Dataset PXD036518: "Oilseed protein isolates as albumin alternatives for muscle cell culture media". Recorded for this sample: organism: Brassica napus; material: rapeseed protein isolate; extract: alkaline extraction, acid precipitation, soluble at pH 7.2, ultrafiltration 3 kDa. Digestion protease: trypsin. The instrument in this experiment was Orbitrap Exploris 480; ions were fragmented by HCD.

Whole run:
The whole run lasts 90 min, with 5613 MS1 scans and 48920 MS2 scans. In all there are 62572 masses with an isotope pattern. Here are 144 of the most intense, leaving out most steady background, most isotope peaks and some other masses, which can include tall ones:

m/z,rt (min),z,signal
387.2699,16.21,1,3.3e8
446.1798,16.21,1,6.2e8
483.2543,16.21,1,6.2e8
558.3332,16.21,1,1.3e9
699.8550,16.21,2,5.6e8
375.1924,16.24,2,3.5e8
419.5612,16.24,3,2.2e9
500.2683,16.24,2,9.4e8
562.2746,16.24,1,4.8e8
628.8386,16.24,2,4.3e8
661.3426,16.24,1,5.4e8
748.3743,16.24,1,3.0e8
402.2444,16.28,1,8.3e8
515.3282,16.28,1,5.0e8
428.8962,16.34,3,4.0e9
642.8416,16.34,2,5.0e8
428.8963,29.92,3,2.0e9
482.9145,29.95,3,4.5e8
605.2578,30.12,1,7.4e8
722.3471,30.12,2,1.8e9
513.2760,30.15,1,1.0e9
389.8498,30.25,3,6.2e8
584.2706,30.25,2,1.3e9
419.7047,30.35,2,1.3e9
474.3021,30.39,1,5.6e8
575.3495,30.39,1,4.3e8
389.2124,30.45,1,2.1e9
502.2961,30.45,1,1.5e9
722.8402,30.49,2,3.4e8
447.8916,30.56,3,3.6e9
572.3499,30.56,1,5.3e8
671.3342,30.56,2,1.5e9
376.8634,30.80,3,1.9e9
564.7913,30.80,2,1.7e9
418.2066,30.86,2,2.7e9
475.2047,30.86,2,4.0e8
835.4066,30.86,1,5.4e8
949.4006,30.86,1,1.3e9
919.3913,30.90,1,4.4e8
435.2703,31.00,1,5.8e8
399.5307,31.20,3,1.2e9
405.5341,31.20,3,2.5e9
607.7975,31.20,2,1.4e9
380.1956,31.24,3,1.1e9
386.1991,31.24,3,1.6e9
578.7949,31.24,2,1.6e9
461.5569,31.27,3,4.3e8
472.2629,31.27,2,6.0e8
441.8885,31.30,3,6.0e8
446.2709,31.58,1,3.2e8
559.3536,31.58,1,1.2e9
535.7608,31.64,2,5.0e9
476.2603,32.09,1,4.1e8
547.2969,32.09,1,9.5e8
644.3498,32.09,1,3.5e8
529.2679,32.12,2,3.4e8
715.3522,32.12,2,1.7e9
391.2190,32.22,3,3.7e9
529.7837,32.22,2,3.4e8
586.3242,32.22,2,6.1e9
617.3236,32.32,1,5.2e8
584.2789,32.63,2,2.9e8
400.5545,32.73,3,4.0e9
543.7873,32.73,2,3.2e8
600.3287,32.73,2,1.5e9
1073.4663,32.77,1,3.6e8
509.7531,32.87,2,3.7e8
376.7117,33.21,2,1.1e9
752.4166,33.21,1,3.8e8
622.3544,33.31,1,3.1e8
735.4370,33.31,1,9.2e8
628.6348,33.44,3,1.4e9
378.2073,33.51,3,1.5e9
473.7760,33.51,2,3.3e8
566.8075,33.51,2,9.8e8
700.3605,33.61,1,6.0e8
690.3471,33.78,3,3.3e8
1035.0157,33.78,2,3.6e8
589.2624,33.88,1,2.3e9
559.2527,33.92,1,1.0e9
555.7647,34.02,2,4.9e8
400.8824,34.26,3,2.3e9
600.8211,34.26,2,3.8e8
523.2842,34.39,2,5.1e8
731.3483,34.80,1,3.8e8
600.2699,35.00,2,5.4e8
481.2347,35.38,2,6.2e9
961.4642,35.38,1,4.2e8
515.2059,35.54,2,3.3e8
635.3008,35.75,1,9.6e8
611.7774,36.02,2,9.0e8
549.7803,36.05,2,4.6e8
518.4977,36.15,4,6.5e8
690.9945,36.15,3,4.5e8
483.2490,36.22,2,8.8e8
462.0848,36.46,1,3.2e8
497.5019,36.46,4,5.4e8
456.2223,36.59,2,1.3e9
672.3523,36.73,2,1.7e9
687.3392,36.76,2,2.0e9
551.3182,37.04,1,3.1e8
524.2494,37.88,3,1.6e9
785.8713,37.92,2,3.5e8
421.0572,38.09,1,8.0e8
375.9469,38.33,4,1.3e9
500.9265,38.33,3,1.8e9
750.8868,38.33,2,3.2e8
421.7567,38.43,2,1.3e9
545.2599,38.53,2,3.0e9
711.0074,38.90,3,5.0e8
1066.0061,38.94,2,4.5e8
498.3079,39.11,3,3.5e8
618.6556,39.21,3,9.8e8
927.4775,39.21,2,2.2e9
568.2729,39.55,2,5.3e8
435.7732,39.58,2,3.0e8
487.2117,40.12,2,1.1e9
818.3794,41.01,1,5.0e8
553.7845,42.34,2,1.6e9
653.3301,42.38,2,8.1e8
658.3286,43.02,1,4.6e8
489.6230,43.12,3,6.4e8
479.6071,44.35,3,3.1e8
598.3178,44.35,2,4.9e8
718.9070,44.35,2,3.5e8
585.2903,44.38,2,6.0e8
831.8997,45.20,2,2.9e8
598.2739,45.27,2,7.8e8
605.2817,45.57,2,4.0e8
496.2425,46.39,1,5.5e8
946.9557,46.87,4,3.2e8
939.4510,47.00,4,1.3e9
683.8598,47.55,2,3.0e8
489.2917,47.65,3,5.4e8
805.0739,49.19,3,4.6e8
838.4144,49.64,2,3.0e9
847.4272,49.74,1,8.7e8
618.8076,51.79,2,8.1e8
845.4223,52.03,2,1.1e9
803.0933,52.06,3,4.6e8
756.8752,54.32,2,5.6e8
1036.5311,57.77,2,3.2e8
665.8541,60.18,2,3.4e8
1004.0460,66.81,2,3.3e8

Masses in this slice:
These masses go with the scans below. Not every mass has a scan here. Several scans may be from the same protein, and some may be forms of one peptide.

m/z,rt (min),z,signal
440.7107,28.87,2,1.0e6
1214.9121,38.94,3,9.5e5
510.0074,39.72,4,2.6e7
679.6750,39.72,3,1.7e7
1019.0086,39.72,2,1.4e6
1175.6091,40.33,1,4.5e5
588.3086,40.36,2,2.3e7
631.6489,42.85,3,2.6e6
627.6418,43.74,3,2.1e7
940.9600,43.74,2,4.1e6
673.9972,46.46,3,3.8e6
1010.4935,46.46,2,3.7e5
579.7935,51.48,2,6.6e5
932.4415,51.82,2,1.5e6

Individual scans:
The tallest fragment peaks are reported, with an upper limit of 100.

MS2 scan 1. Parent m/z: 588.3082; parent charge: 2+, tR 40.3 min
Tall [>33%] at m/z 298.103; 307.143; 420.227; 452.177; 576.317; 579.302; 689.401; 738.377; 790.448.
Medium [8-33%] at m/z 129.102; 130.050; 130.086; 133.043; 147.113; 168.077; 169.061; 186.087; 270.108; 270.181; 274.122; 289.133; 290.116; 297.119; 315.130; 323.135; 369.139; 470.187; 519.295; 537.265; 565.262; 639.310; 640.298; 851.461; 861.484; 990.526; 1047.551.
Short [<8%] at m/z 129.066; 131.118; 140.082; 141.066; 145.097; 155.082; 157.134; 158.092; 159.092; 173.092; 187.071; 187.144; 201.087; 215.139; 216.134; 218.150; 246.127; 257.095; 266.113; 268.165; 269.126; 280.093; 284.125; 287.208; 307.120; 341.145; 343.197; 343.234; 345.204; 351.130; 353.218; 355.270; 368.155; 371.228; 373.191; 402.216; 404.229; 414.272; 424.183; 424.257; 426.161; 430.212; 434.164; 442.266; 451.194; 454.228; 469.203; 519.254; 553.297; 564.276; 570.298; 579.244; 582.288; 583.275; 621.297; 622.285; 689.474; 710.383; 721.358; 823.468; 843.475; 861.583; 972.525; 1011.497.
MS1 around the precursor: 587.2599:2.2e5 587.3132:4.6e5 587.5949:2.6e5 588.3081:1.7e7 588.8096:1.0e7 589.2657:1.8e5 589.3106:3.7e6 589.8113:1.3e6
Plausible peptides:
1. QGEATLGVIC(cam)K - 99%
Peak assignments: y1-H2O 129.102; y1-NH3 130.086; imm. C(cam) 133.043; int. AT-CO 145.097; y1 147.113; int. AT-H2O 155.082; a2 158.092; b2-H2O 168.077; b2-NH3 169.061; int. AT 173.092; b2 186.087; int. GE 187.071; int. TL-CO 187.144; int. EA 201.087; int. TL 215.139; int. IC(cam)-CO 246.127; int. LGV 270.181; int. IC(cam) 274.122; y2-H2O 289.133; y2-NH3 290.116; b3-H2O 297.119; b3-NH3 298.103; y2 307.143; b3 315.130; int. ATLG 343.197; y6^2 345.204; b4-H2O 368.155; b4-NH3 369.139; int. TLGV 371.228; int. VIC(cam) 373.191; y3-H2O 402.216; y3 420.227; int. GVIC(cam) 430.212; b5-H2O 469.203; b5-NH3 470.187; y4 519.295; y5 576.317; precursor-H2O^2 579.302; b6-H2O 582.288; b6-NH3 583.275; b7-H2O 639.310; b7-NH3 640.298; y6 689.401; b8-H2O 738.377; y7 790.448; y8-H2O 843.475; b9-H2O 851.461; y8 861.484; y9-H2O 972.525; y9 990.526; b10-H2O 1011.497; y10 1047.551

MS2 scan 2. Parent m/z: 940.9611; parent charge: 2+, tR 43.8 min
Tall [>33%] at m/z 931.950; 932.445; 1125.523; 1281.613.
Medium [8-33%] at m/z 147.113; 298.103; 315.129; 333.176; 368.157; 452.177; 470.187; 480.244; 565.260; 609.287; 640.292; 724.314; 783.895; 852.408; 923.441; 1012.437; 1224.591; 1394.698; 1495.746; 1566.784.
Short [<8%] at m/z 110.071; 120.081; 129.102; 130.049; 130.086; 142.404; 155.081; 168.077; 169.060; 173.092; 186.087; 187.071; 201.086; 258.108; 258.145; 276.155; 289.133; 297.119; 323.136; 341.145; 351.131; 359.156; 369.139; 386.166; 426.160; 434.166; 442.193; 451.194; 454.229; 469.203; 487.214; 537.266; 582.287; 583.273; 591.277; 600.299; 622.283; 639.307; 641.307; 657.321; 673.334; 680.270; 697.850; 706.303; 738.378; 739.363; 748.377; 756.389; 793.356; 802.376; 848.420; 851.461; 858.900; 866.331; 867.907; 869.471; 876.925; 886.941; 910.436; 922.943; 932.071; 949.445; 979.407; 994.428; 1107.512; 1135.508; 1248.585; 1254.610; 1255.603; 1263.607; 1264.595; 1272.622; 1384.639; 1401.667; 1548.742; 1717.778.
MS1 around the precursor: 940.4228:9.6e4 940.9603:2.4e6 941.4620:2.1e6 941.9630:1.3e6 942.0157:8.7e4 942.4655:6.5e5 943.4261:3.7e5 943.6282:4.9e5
Compared with scan 1, the neutral mass is about 705.31 Da heavier. Shared peaks include that scan's b2, b3 and y1. Shifted by that mass: scan 1's y2 to 1012.437 (y8 here), y3 to 1125.523 (y9 here), y4 to 1224.591 (y10 here), y5 to 1281.613 (y11 here), y6 to 1394.698 (y12 here).
Plausible peptides:
1. QGEATLGVIC(cam)KDEFGEK - 99%
Peak assignments: imm. F 120.081; y1-H2O 129.102; y1-NH3 130.086; y1 147.113; int. AT-H2O 155.081; b2-H2O 168.077; b2-NH3 169.060; int. AT 173.092; b2 186.087; int. GE 187.071; int. EA 201.086; int. GEA 258.108; y2-H2O 258.145; y2 276.155; int. C(cam)K 289.133; b3-H2O 297.119; b3-NH3 298.103; b3 315.129; y3 333.176; int. GEAT 359.156; b4-H2O 368.157; b4-NH3 369.139; b4 386.166; b5-H2O 469.203; b5-NH3 470.187; y4 480.244; b5 487.214; b6-H2O 582.287; b6-NH3 583.273; y5-H2O 591.277; b6 600.299; y5 609.287; b7-H2O 639.307; b7-NH3 640.292; y11^2 641.307; b7 657.321; y12^2 697.850; y6-H2O 706.303; y6 724.314; b8-H2O 738.378; b8-NH3 739.363; y13^2 748.377; b8 756.389; y14^2 783.895; y15^2 848.420; b9-H2O 851.461; y7 852.408; b16-H2O^2 858.900; b16^2 867.907; b9 869.471; y16^2 876.925; precursor-H2O^2 931.950; precursor-NH3^2 932.445; y8-H2O 994.428; y8 1012.437; y9-H2O 1107.512; y9 1125.523; y10 1224.591; b12-H2O 1254.610; b12-NH3 1255.603; y11-H2O 1263.607; y11-NH3 1264.595; b12 1272.622; y11 1281.613; b13-NH3 1384.639; y12 1394.698; b13 1401.667; y13 1495.746; b14 1548.742; y14 1566.784; b16-NH3 1717.778

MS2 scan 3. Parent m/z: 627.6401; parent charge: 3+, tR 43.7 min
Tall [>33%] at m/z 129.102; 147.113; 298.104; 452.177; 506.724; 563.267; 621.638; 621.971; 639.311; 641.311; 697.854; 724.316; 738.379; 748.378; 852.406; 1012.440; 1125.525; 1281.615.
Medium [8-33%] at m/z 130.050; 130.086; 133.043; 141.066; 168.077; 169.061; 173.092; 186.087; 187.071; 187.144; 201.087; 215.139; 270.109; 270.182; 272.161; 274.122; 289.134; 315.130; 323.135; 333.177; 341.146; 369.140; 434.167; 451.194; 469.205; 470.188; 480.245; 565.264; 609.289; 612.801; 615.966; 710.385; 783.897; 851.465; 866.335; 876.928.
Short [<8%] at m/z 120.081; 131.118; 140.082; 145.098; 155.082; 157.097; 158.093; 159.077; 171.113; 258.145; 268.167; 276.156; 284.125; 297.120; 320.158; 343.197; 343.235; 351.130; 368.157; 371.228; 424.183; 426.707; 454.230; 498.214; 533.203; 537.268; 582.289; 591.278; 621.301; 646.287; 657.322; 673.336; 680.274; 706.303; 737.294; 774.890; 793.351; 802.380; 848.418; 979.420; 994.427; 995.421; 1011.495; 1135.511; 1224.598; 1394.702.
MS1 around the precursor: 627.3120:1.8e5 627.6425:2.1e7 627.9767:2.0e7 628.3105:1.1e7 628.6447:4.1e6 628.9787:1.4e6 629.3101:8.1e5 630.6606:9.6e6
The same neutral mass as scan 2, at another charge and at about the same time. Recurring here: scan 2's y11, y11^2, y12, y12^2, y13^2, y14^2, y15^2 and y16^2.
Plausible peptides:
1. QGEATLGVIC(cam)KDEFGEK - 99%
Peak assignments: imm. F 120.081; y1-H2O 129.102; y1-NH3 130.086; imm. C(cam) 133.043; int. AT-CO 145.098; y1 147.113; int. AT-H2O 155.082; int. GV 157.097; a2 158.093; int. GE-CO 159.077; b2-H2O 168.077; b2-NH3 169.061; int. LG 171.113; int. AT 173.092; b2 186.087; int. GE 187.071; int. TL-CO 187.144; int. EA 201.087; int. TL 215.139; y2-H2O 258.145; int. LGV 270.182; int. TLG 272.161; int. IC(cam) 274.122; y2 276.156; int. C(cam)K 289.134; b3-H2O 297.120; b3-NH3 298.104; b3 315.130; y3 333.177; int. ATLG 343.197; b4-H2O 368.157; b4-NH3 369.140; int. TLGV 371.228; y7^2 426.707; b5-H2O 469.205; b5-NH3 470.188; y4 480.245; y8-NH3^2 498.214; y8^2 506.724; int. C(cam)KDE 533.203; y9^2 563.267; b6-H2O 582.289; y5-H2O 591.278; y5 609.289; y10^2 612.801; precursor-H2O^3 621.638; precursor-NH3^3 621.971; b7-H2O 639.311; y11^2 641.311; b7 657.322; y12^2 697.854; y6-H2O 706.303; y6 724.316; b8-H2O 738.379; y13^2 748.378; y14-H2O^2 774.890; y14^2 783.897; y15^2 848.418; b9-H2O 851.465; y7 852.406; y16^2 876.928; y8-H2O 994.427; y8-NH3 995.421; b10-H2O 1011.495; y8 1012.440; y9 1125.525; y10 1224.598; y11 1281.615; y12 1394.702

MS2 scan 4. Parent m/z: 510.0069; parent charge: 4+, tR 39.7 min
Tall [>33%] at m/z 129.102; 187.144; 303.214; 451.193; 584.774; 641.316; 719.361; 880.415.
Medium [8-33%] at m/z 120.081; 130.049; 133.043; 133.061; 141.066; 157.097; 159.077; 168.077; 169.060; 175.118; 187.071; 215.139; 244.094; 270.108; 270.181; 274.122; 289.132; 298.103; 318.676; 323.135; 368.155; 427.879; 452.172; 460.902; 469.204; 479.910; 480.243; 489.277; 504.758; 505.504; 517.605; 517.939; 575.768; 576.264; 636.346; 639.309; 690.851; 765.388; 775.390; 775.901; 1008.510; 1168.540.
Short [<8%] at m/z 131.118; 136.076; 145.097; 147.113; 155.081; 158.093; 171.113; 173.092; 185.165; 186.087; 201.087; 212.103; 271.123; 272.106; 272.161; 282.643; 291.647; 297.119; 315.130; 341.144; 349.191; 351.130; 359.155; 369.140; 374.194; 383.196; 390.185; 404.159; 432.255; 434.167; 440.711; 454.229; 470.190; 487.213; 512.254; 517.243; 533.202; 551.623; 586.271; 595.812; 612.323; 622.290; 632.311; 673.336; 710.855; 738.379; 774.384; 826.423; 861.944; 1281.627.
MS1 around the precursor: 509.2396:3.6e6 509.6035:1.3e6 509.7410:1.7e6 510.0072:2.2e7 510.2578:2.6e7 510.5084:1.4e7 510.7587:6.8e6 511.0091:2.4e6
Compared with scan 2, the neutral mass is about 156.09 Da heavier. Shared peaks include scan 2's b2, b3 and b5. Moved by the same mass: scan 2's y2 to 432.255 (y3 here), y3 to 489.277 (y4 here), y4 to 636.346 (y5 here), y5 to 765.388 (y6 here), y6 to 880.415 (y7 here).
Plausible peptides:
1. QGEATLGVIC(cam)KDEFGEKR - 99%
Peak assignments: imm. F 120.081; int. GV-CO 129.102; imm. C(cam) 133.043; int. AT-CO 145.097; int. AT-H2O 155.081; int. GV 157.097; a2 158.093; int. GE-CO 159.077; b2-H2O 168.077; b2-NH3 169.060; int. LG 171.113; int. AT 173.092; y1 175.118; b2 186.087; int. GE 187.071; int. TL-CO 187.144; int. EA 201.087; int. TL 215.139; int. LGV 270.181; int. TLG 272.161; int. IC(cam) 274.122; int. C(cam)K 289.132; b3-H2O 297.119; b3-NH3 298.103; y2 303.214; b3 315.130; y5^2 318.676; int. GEAT 359.155; b4-H2O 368.155; b4-NH3 369.140; y6-H2O^2 374.194; y6^2 383.196; y9^3 390.185; int. C(cam)KD 404.159; y10^3 427.879; y3 432.255; y7^2 440.711; y11^3 460.902; b5-H2O 469.204; b5-NH3 470.190; y12^3 479.910; y12^3+i 480.243; b5 487.213; y4 489.277; y8^2 504.758; precursor-H2O^4 505.504; int. IC(cam)KD 517.243; y13^3 517.605; y13^3+i 517.939; int. C(cam)KDE 533.202; y9-H2O^2 575.768; y9-NH3^2 576.264; y9^2 584.774; y10-H2O^2 632.311; y5 636.346; b7-H2O 639.309; y10^2 641.316; y11^2 690.851; y12^2 719.361; b8-H2O 738.379; y6 765.388; y13^2 775.901; y14^2 826.423; y15^2 861.944; y7 880.415; y8 1008.510; y9 1168.540; y10 1281.627

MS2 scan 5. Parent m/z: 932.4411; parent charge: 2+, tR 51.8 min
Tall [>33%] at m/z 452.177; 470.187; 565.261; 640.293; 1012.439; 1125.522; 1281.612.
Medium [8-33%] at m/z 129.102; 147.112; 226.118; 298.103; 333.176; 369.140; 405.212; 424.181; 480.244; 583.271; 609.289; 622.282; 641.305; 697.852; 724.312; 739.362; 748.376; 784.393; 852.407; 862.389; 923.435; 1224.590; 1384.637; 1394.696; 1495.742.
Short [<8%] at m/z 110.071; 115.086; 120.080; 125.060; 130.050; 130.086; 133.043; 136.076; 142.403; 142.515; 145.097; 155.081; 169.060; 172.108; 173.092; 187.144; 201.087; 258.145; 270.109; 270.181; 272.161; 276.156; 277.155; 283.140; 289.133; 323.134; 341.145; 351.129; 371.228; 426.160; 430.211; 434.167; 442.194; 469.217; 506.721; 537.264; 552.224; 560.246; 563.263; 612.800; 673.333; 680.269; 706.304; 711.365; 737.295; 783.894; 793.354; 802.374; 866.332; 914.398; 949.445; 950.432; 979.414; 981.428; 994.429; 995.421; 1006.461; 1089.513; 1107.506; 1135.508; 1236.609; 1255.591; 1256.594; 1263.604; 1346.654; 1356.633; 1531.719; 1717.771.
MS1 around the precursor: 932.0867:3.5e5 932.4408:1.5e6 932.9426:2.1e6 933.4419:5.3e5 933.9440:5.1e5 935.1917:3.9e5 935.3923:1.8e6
Compared with scan 3, this peptide measures about 17.03 Da lighter. Shared peaks include scan 3's y10, y10^2, y11, y11^2, y12, y12^2, y13^2 and y14^2. Shifted by that mass: that scan's b2 to 169.060, b3 to 298.103, b7 to 640.293.
Plausible peptides:
1. (pyro)-QGEATLGVIC(cam)KDEFGEK - 99%
Peak assignments: imm. F 120.080; y1-H2O 129.102; y1-NH3 130.086; imm. C(cam) 133.043; int. AT-CO 145.097; y1 147.112; int. AT-H2O 155.081; b2 169.060; int. AT 173.092; int. EA 201.087; y2-H2O 258.145; a3 270.109; int. LGV 270.181; int. TLG 272.161; y2 276.156; int. C(cam)K 289.133; b3 298.103; y3 333.176; a4 341.145; b4-H2O 351.129; b4 369.140; int. TLGV 371.228; int. GVIC(cam) 430.211; a5 442.194; b5-H2O 452.177; b5 470.187; y4 480.244; y8^2 506.721; y9^2 563.263; b6-H2O 565.261; b6 583.271; y5 609.289; y10^2 612.800; b7-H2O 622.282; b7 640.293; y11^2 641.305; y12^2 697.852; y6-H2O 706.304; a8 711.365; y6 724.312; b8 739.362; y13^2 748.376; y14^2 783.894; y7 852.407; precursor-H2O^2 923.435; y8-H2O 994.429; y8-NH3 995.421; y8 1012.439; y9-H2O 1107.506; y9 1125.522; y10 1224.590; b12 1255.591; b12+i 1256.594; y11-H2O 1263.604; y11 1281.612; b13 1384.637; y12 1394.696; y13 1495.742; b14 1531.719; b16 1717.771

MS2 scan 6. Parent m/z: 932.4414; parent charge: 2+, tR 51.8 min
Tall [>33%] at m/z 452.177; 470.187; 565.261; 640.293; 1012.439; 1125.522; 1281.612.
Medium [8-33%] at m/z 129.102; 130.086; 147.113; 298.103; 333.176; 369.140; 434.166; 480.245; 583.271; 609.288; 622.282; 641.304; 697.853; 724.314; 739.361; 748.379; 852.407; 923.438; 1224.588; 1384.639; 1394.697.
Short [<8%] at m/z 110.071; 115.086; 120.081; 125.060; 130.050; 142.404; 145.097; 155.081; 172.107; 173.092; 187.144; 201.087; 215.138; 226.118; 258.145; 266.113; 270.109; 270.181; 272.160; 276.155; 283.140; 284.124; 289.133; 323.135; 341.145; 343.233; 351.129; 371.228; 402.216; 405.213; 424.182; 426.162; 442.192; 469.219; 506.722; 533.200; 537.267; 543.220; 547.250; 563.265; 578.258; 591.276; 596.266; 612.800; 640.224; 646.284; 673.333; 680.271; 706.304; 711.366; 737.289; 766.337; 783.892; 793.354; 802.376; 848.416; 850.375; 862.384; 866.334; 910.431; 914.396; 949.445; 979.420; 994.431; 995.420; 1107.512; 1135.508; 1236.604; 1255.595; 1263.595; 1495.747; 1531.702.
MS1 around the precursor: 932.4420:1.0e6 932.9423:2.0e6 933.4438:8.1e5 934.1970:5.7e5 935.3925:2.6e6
The same precursor as scan 5 and at about the same time. Recurring here: scan 5's y10^2, y11, y11^2, y12, y12^2, y13, y13^2 and y14^2.
Plausible peptides:
1. (pyro)-QGEATLGVIC(cam)KDEFGEK - 99%
Peak assignments: imm. F 120.081; y1-H2O 129.102; y1-NH3 130.086; int. AT-CO 145.097; y1 147.113; int. AT-H2O 155.081; int. AT 173.092; int. TL-CO 187.144; int. EA 201.087; int. TL 215.138; y2-H2O 258.145; a3 270.109; int. LGV 270.181; int. TLG 272.160; y2 276.155; int. C(cam)K 289.133; b3 298.103; y3 333.176; a4 341.145; b4-H2O 351.129; b4 369.140; int. TLGV 371.228; int. IC(cam)K 402.216; a5 442.192; b5-H2O 452.177; b5 470.187; y4 480.245; y8^2 506.722; int. C(cam)KDE 533.200; y9^2 563.265; b6-H2O 565.261; b6 583.271; y5-H2O 591.276; y5 609.288; y10^2 612.800; b7-H2O 622.282; b7 640.293; y11^2 641.304; y12^2 697.853; y6-H2O 706.304; a8 711.366; y6 724.314; b8 739.361; y13^2 748.379; y14^2 783.892; y15^2 848.416; y7 852.407; precursor-H2O^2 923.438; y8-H2O 994.431; y8-NH3 995.420; y8 1012.439; y9-H2O 1107.512; y9 1125.522; y10 1224.588; b12 1255.595; y11-H2O 1263.595; y11 1281.612; b13 1384.639; y12 1394.697; y13 1495.747; b14 1531.702

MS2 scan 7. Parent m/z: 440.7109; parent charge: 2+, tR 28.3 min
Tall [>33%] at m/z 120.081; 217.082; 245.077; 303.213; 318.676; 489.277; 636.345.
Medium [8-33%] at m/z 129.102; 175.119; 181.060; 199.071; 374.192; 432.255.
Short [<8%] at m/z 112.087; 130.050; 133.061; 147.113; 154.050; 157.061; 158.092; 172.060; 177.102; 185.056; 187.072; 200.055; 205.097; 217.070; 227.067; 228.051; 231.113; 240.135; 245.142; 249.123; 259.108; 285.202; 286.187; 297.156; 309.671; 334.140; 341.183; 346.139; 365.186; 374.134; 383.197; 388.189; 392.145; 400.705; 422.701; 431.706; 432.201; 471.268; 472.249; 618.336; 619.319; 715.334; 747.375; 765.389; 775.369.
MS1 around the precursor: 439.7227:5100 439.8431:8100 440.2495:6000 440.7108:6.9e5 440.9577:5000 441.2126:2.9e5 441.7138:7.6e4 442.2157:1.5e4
Relative to scan 4, the neutral mass is about 1156.59 Da lighter. Shared peaks include scan 4's y1, y2, y3, y4, y5, y5^2, y6 and y6^2.
Plausible peptides:
1. DEFGEKR - 99%
Peak assignments: imm. R-NH3 112.087; imm. F 120.081; y1-NH3 158.092; y1 175.119; int. FG-CO 177.102; int. GE 187.072; int. FG 205.097; a2 217.082; b2-H2O 227.067; b2 245.077; y4^2 245.142; y2-H2O 285.202; y2-NH3 286.187; y2 303.213; y5-H2O^2 309.671; y5^2 318.676; int. EFG 334.140; b3-H2O 374.134; y6-H2O^2 374.192; y6^2 383.197; b3 392.145; precursor-H2O^2 431.706; precursor-NH3^2 432.201; y3 432.255; y4-H2O 471.268; y4-NH3 472.249; y4 489.277; y5-H2O 618.336; y5-NH3 619.319; y5 636.345; y6-H2O 747.375; y6 765.389

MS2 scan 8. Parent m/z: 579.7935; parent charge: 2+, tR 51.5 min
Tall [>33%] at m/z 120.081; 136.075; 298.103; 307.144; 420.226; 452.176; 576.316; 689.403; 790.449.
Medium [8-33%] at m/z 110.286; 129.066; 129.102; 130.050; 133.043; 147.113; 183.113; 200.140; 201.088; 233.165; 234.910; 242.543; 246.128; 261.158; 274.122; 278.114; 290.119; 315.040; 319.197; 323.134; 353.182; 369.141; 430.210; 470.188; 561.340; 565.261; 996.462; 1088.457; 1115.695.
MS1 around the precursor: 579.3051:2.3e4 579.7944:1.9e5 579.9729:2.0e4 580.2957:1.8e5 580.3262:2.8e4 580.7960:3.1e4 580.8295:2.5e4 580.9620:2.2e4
Compared with scan 1, this peptide measures about 17.03 Da lighter. Recurring here: that scan's y1, y2, y3, y5, y6 and y7. Moved by the same mass: that scan's b3 to 298.103.
Plausible peptides:
1. (pyro)-QGEATLGVIC(cam)K - 99%
Peak assignments: y1-H2O 129.102; imm. C(cam) 133.043; y1 147.113; int. EA 201.088; int. IC(cam)-CO 246.128; int. IC(cam) 274.122; y2-NH3 290.119; b3 298.103; y2 307.144; b4 369.141; y3 420.226; int. GVIC(cam) 430.210; b5-H2O 452.176; b5 470.188; b6-H2O 565.261; y5 576.316; y6 689.403; y7 790.449

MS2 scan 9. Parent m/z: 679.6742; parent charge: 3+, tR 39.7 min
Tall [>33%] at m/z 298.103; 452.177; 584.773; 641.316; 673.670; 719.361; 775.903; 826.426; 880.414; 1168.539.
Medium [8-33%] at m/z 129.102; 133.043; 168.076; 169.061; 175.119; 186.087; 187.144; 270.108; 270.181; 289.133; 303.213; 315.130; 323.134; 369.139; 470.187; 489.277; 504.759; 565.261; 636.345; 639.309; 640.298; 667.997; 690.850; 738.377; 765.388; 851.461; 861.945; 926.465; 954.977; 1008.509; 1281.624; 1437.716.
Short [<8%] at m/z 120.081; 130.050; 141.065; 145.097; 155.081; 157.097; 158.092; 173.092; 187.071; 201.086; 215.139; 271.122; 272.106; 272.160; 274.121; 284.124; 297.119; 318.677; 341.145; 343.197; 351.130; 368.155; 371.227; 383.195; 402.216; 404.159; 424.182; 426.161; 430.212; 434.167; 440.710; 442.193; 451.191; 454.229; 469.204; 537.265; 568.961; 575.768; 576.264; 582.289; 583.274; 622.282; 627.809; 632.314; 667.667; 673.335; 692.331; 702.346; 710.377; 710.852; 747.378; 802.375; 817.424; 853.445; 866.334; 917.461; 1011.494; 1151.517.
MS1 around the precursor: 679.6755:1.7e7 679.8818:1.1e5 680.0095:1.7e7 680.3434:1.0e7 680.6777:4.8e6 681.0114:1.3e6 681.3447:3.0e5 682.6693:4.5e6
Same neutral mass as scan 4, in a different charge state and at about the same time. Recurring here: scan 4's y9^2, y10, y10^2, y11^2, y12^2, y13^2, y14^2 and y15^2.
Plausible peptides:
1. QGEATLGVIC(cam)KDEFGEKR - 99%
Peak assignments: imm. F 120.081; int. GV-CO 129.102; imm. C(cam) 133.043; int. AT-CO 145.097; int. AT-H2O 155.081; int. GV 157.097; a2 158.092; b2-H2O 168.076; b2-NH3 169.061; int. AT 173.092; y1 175.119; b2 186.087; int. GE 187.071; int. TL-CO 187.144; int. EA 201.086; int. TL 215.139; int. LGV 270.181; int. TLG 272.160; int. IC(cam) 274.121; int. C(cam)K 289.133; b3-H2O 297.119; b3-NH3 298.103; y2 303.213; b3 315.130; y5^2 318.677; int. ATLG 343.197; b4-H2O 368.155; b4-NH3 369.139; int. TLGV 371.227; y6^2 383.195; int. IC(cam)K 402.216; int. C(cam)KD 404.159; int. GVIC(cam) 430.212; y7^2 440.710; b5-H2O 469.204; b5-NH3 470.187; y4 489.277; y8^2 504.759; y9-H2O^2 575.768; y9-NH3^2 576.264; b6-H2O 582.289; b6-NH3 583.274; y9^2 584.773; b12-H2O^2 627.809; y10-H2O^2 632.314; y5 636.345; b7-H2O 639.309; b7-NH3 640.298; y10^2 641.316; precursor-H2O^3 673.670; y11^2 690.850; b13-H2O^2 692.331; y12-NH3^2 710.852; y12^2 719.361; b8-H2O 738.377; y6-H2O 747.378; y6 765.388; y13^2 775.903; y14-H2O^2 817.424; y14^2 826.426; b9-H2O 851.461; y15^2 861.945; y7 880.414; y16-H2O^2 917.461; y16^2 926.465; y17^2 954.977; y8 1008.509; b10-H2O 1011.494; y9-NH3 1151.517; y9 1168.539; y10 1281.624; y12 1437.716

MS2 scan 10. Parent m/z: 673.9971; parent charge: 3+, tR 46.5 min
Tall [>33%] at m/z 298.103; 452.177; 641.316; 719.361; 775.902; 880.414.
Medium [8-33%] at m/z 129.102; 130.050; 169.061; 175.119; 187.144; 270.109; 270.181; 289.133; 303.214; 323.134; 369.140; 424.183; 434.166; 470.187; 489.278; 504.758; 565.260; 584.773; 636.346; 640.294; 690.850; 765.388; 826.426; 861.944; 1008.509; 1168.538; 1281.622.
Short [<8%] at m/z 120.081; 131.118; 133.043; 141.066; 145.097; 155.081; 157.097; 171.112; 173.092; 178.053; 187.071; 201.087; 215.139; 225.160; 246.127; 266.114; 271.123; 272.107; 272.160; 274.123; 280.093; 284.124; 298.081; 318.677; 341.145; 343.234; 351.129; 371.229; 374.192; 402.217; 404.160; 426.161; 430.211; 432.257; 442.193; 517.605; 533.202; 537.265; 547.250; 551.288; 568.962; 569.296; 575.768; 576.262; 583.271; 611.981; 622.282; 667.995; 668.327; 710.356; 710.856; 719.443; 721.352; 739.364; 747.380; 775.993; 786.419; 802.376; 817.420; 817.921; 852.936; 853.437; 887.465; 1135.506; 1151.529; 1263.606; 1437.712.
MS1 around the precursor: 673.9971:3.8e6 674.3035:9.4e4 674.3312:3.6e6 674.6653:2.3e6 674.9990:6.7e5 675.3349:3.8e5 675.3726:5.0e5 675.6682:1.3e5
Relative to scan 4, the neutral mass is about 17.03 Da lighter. The peaks in common include that scan's y9^2, y10, y10^2, y11^2, y12^2, y13^2, y14^2 and y15^2. Moved by the same mass: scan 4's b2 to 169.061, b3 to 298.103, b5 to 470.187.
Plausible peptides:
1. (pyro)-QGEATLGVIC(cam)KDEFGEKR - 99%
Peak assignments: imm. F 120.081; int. GV-CO 129.102; imm. C(cam) 133.043; a2 141.066; int. AT-CO 145.097; int. AT-H2O 155.081; int. GV 157.097; b2 169.061; int. LG 171.112; int. AT 173.092; y1 175.119; int. GE 187.071; int. TL-CO 187.144; int. EA 201.087; int. TL 215.139; int. IC(cam)-CO 246.127; a3 270.109; int. LGV 270.181; int. TLG 272.160; int. IC(cam) 274.123; b3-H2O 280.093; int. C(cam)K 289.133; b3 298.103; y2 303.214; y5^2 318.677; a4 341.145; b4-H2O 351.129; b4 369.140; int. TLGV 371.229; y6-H2O^2 374.192; int. IC(cam)K 402.217; int. C(cam)KD 404.160; int. GVIC(cam) 430.211; y3 432.257; a5 442.193; b5-H2O 452.177; b5 470.187; y4 489.278; y8^2 504.758; int. C(cam)KDE 533.202; b6-H2O 565.260; y9-H2O^2 575.768; y9-NH3^2 576.262; b6 583.271; y9^2 584.773; b7-H2O 622.282; y5 636.346; b7 640.294; y10^2 641.316; precursor-H2O^3 667.995; precursor-NH3^3 668.327; y11^2 690.850; y12-H2O^2 710.356; y12-H2O^2+i 710.856; y12^2 719.361; b8-H2O 721.352; b8 739.364; y6-H2O 747.380; y6 765.388; y13^2 775.902; y14-H2O^2 817.420; y14-H2O^2+i 817.921; y14^2 826.426; y15-H2O^2 852.936; y15-NH3^2 853.437; y15^2 861.944; y7 880.414; y8 1008.509; y9 1168.538; y10-H2O 1263.606; y10 1281.622; y12 1437.712

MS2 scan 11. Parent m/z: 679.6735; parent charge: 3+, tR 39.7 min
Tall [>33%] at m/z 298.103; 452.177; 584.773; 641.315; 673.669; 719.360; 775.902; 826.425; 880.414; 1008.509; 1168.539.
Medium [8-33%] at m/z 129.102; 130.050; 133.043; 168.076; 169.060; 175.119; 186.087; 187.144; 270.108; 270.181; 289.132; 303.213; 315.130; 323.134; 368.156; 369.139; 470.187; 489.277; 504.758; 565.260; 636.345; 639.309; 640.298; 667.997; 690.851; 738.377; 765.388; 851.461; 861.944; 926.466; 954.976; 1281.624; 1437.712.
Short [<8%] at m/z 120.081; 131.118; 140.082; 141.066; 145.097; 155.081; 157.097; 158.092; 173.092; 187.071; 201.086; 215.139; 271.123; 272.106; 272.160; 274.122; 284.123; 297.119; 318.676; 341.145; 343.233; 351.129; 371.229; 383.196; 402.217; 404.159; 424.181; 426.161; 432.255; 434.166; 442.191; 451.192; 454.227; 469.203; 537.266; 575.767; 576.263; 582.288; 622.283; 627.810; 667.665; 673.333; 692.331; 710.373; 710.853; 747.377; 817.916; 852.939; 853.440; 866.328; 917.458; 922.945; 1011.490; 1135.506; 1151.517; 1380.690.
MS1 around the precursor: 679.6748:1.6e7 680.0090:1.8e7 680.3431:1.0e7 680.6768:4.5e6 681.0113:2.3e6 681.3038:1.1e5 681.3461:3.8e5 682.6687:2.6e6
The same neutral mass as scan 4, at another charge and at about the same time. The peaks in common include scan 4's y9^2, y10, y10^2, y11^2, y12^2, y13^2, y14^2 and y15^2.
Plausible peptides:
1. QGEATLGVIC(cam)KDEFGEKR - 99%
Peak assignments: imm. F 120.081; int. GV-CO 129.102; imm. C(cam) 133.043; int. AT-CO 145.097; int. AT-H2O 155.081; int. GV 157.097; a2 158.092; b2-H2O 168.076; b2-NH3 169.060; int. AT 173.092; y1 175.119; b2 186.087; int. GE 187.071; int. TL-CO 187.144; int. EA 201.086; int. TL 215.139; int. LGV 270.181; int. TLG 272.160; int. IC(cam) 274.122; int. C(cam)K 289.132; b3-H2O 297.119; b3-NH3 298.103; y2 303.213; b3 315.130; y5^2 318.676; b4-H2O 368.156; b4-NH3 369.139; int. TLGV 371.229; y6^2 383.196; int. IC(cam)K 402.217; int. C(cam)KD 404.159; y3 432.255; b5-H2O 469.203; b5-NH3 470.187; y4 489.277; y8^2 504.758; y9-H2O^2 575.767; y9-NH3^2 576.263; b6-H2O 582.288; y9^2 584.773; b12-H2O^2 627.810; y5 636.345; b7-H2O 639.309; b7-NH3 640.298; y10^2 641.315; precursor-H2O^3 673.669; y11^2 690.851; b13-H2O^2 692.331; y12-NH3^2 710.853; y12^2 719.360; b8-H2O 738.377; y6-H2O 747.377; y6 765.388; y13^2 775.902; y14-NH3^2 817.916; y14^2 826.425; b9-H2O 851.461; y15-H2O^2 852.939; y15-H2O^2+i 853.440; y15^2 861.944; y7 880.414; y16-H2O^2 917.458; b17-H2O^2 922.945; y16^2 926.466; y17^2 954.976; y8 1008.509; b10-H2O 1011.490; y9-NH3 1151.517; y9 1168.539; y10 1281.624; y11 1380.690; y12 1437.712

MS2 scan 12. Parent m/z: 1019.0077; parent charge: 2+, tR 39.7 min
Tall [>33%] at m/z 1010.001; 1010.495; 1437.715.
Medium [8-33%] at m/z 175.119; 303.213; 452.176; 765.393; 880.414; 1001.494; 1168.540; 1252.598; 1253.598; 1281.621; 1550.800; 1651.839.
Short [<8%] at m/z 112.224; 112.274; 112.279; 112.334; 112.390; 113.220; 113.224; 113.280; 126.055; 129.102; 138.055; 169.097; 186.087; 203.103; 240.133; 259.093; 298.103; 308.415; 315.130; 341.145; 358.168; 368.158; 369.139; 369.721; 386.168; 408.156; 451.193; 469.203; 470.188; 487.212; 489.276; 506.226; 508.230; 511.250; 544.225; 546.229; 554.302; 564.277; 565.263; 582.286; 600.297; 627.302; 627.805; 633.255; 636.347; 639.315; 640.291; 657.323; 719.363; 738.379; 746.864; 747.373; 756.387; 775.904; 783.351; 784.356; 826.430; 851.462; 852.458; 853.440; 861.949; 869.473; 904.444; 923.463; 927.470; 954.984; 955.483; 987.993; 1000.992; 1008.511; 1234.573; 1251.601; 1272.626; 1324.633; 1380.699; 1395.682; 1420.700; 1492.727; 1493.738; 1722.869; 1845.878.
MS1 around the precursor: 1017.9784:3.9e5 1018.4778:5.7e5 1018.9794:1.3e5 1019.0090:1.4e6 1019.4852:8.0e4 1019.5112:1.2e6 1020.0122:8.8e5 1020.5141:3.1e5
The same neutral mass as scan 9, in a different charge state and at about the same time. Recurring here: scan 9's y9, y10, y12, y12^2, y13^2, y14^2, y15^2 and y17^2.
Plausible peptides:
1. QGEATLGVIC(cam)KDEFGEKR - 99%
Peak assignments: y1 175.119; b2 186.087; b3-NH3 298.103; y2 303.213; b3 315.130; b4-H2O 368.158; b4-NH3 369.139; b4 386.168; b5-H2O 469.203; b5-NH3 470.188; b5 487.212; y4 489.276; b6-H2O 582.286; b6 600.297; b12-H2O^2 627.805; y5 636.347; b7-H2O 639.315; b7-NH3 640.291; b7 657.323; y12^2 719.363; b8-H2O 738.379; y6-H2O 747.373; b8 756.387; y6 765.393; y13^2 775.904; y14^2 826.430; b9-H2O 851.462; b9-NH3 852.458; y15-NH3^2 853.440; y15^2 861.949; b9 869.473; y7 880.414; y17^2 954.984; y17^2+i 955.483; y8 1008.511; precursor-H2O^2 1010.001; precursor-NH3^2 1010.495; y9 1168.540; b12 1272.626; y10 1281.621; y11 1380.699; y12-NH3 1420.700; y12 1437.715; y13 1550.800; y14 1651.839; y15 1722.869; b17-NH3 1845.878

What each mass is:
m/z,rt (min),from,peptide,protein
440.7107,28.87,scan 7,DEFGEKR,BnaC04g15710D protein (A0A078FTS7)
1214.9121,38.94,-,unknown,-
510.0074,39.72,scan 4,QGEATLGVIC(cam)KDEFGEKR,BnaC04g15710D protein (A0A078FTS7)
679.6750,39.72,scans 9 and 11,QGEATLGVIC(cam)KDEFGEKR,BnaC04g15710D protein (A0A078FTS7)
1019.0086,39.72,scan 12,QGEATLGVIC(cam)KDEFGEKR,BnaC04g15710D protein (A0A078FTS7)
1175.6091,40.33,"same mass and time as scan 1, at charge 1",QGEATLGVIC(cam)K,BnaC04g15710D protein (A0A078FTS7)
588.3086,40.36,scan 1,QGEATLGVIC(cam)K,BnaC04g15710D protein (A0A078FTS7)
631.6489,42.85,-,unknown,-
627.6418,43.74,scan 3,QGEATLGVIC(cam)KDEFGEK,BnaC04g15710D protein (A0A078FTS7)
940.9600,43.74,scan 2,QGEATLGVIC(cam)KDEFGEK,BnaC04g15710D protein (A0A078FTS7)
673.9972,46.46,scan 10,(pyro)-QGEATLGVIC(cam)KDEFGEKR,BnaC04g15710D protein (A0A078FTS7)
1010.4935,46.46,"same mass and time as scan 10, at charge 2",(pyro)-QGEATLGVIC(cam)KDEFGEKR,BnaC04g15710D protein (A0A078FTS7)
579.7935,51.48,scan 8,(pyro)-QGEATLGVIC(cam)K,BnaC04g15710D protein (A0A078FTS7)
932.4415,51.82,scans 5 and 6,(pyro)-QGEATLGVIC(cam)KDEFGEK,BnaC04g15710D protein (A0A078FTS7)

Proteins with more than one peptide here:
- Scans 1, 2, 3, 4, 5, 6, 7, 8, 9, 10, 11 and 12: 4 peptides of BnaC04g15710D protein (BnaC04g15710D, A0A078FTS7). These scans cover residues 109-126 of its 472 residues.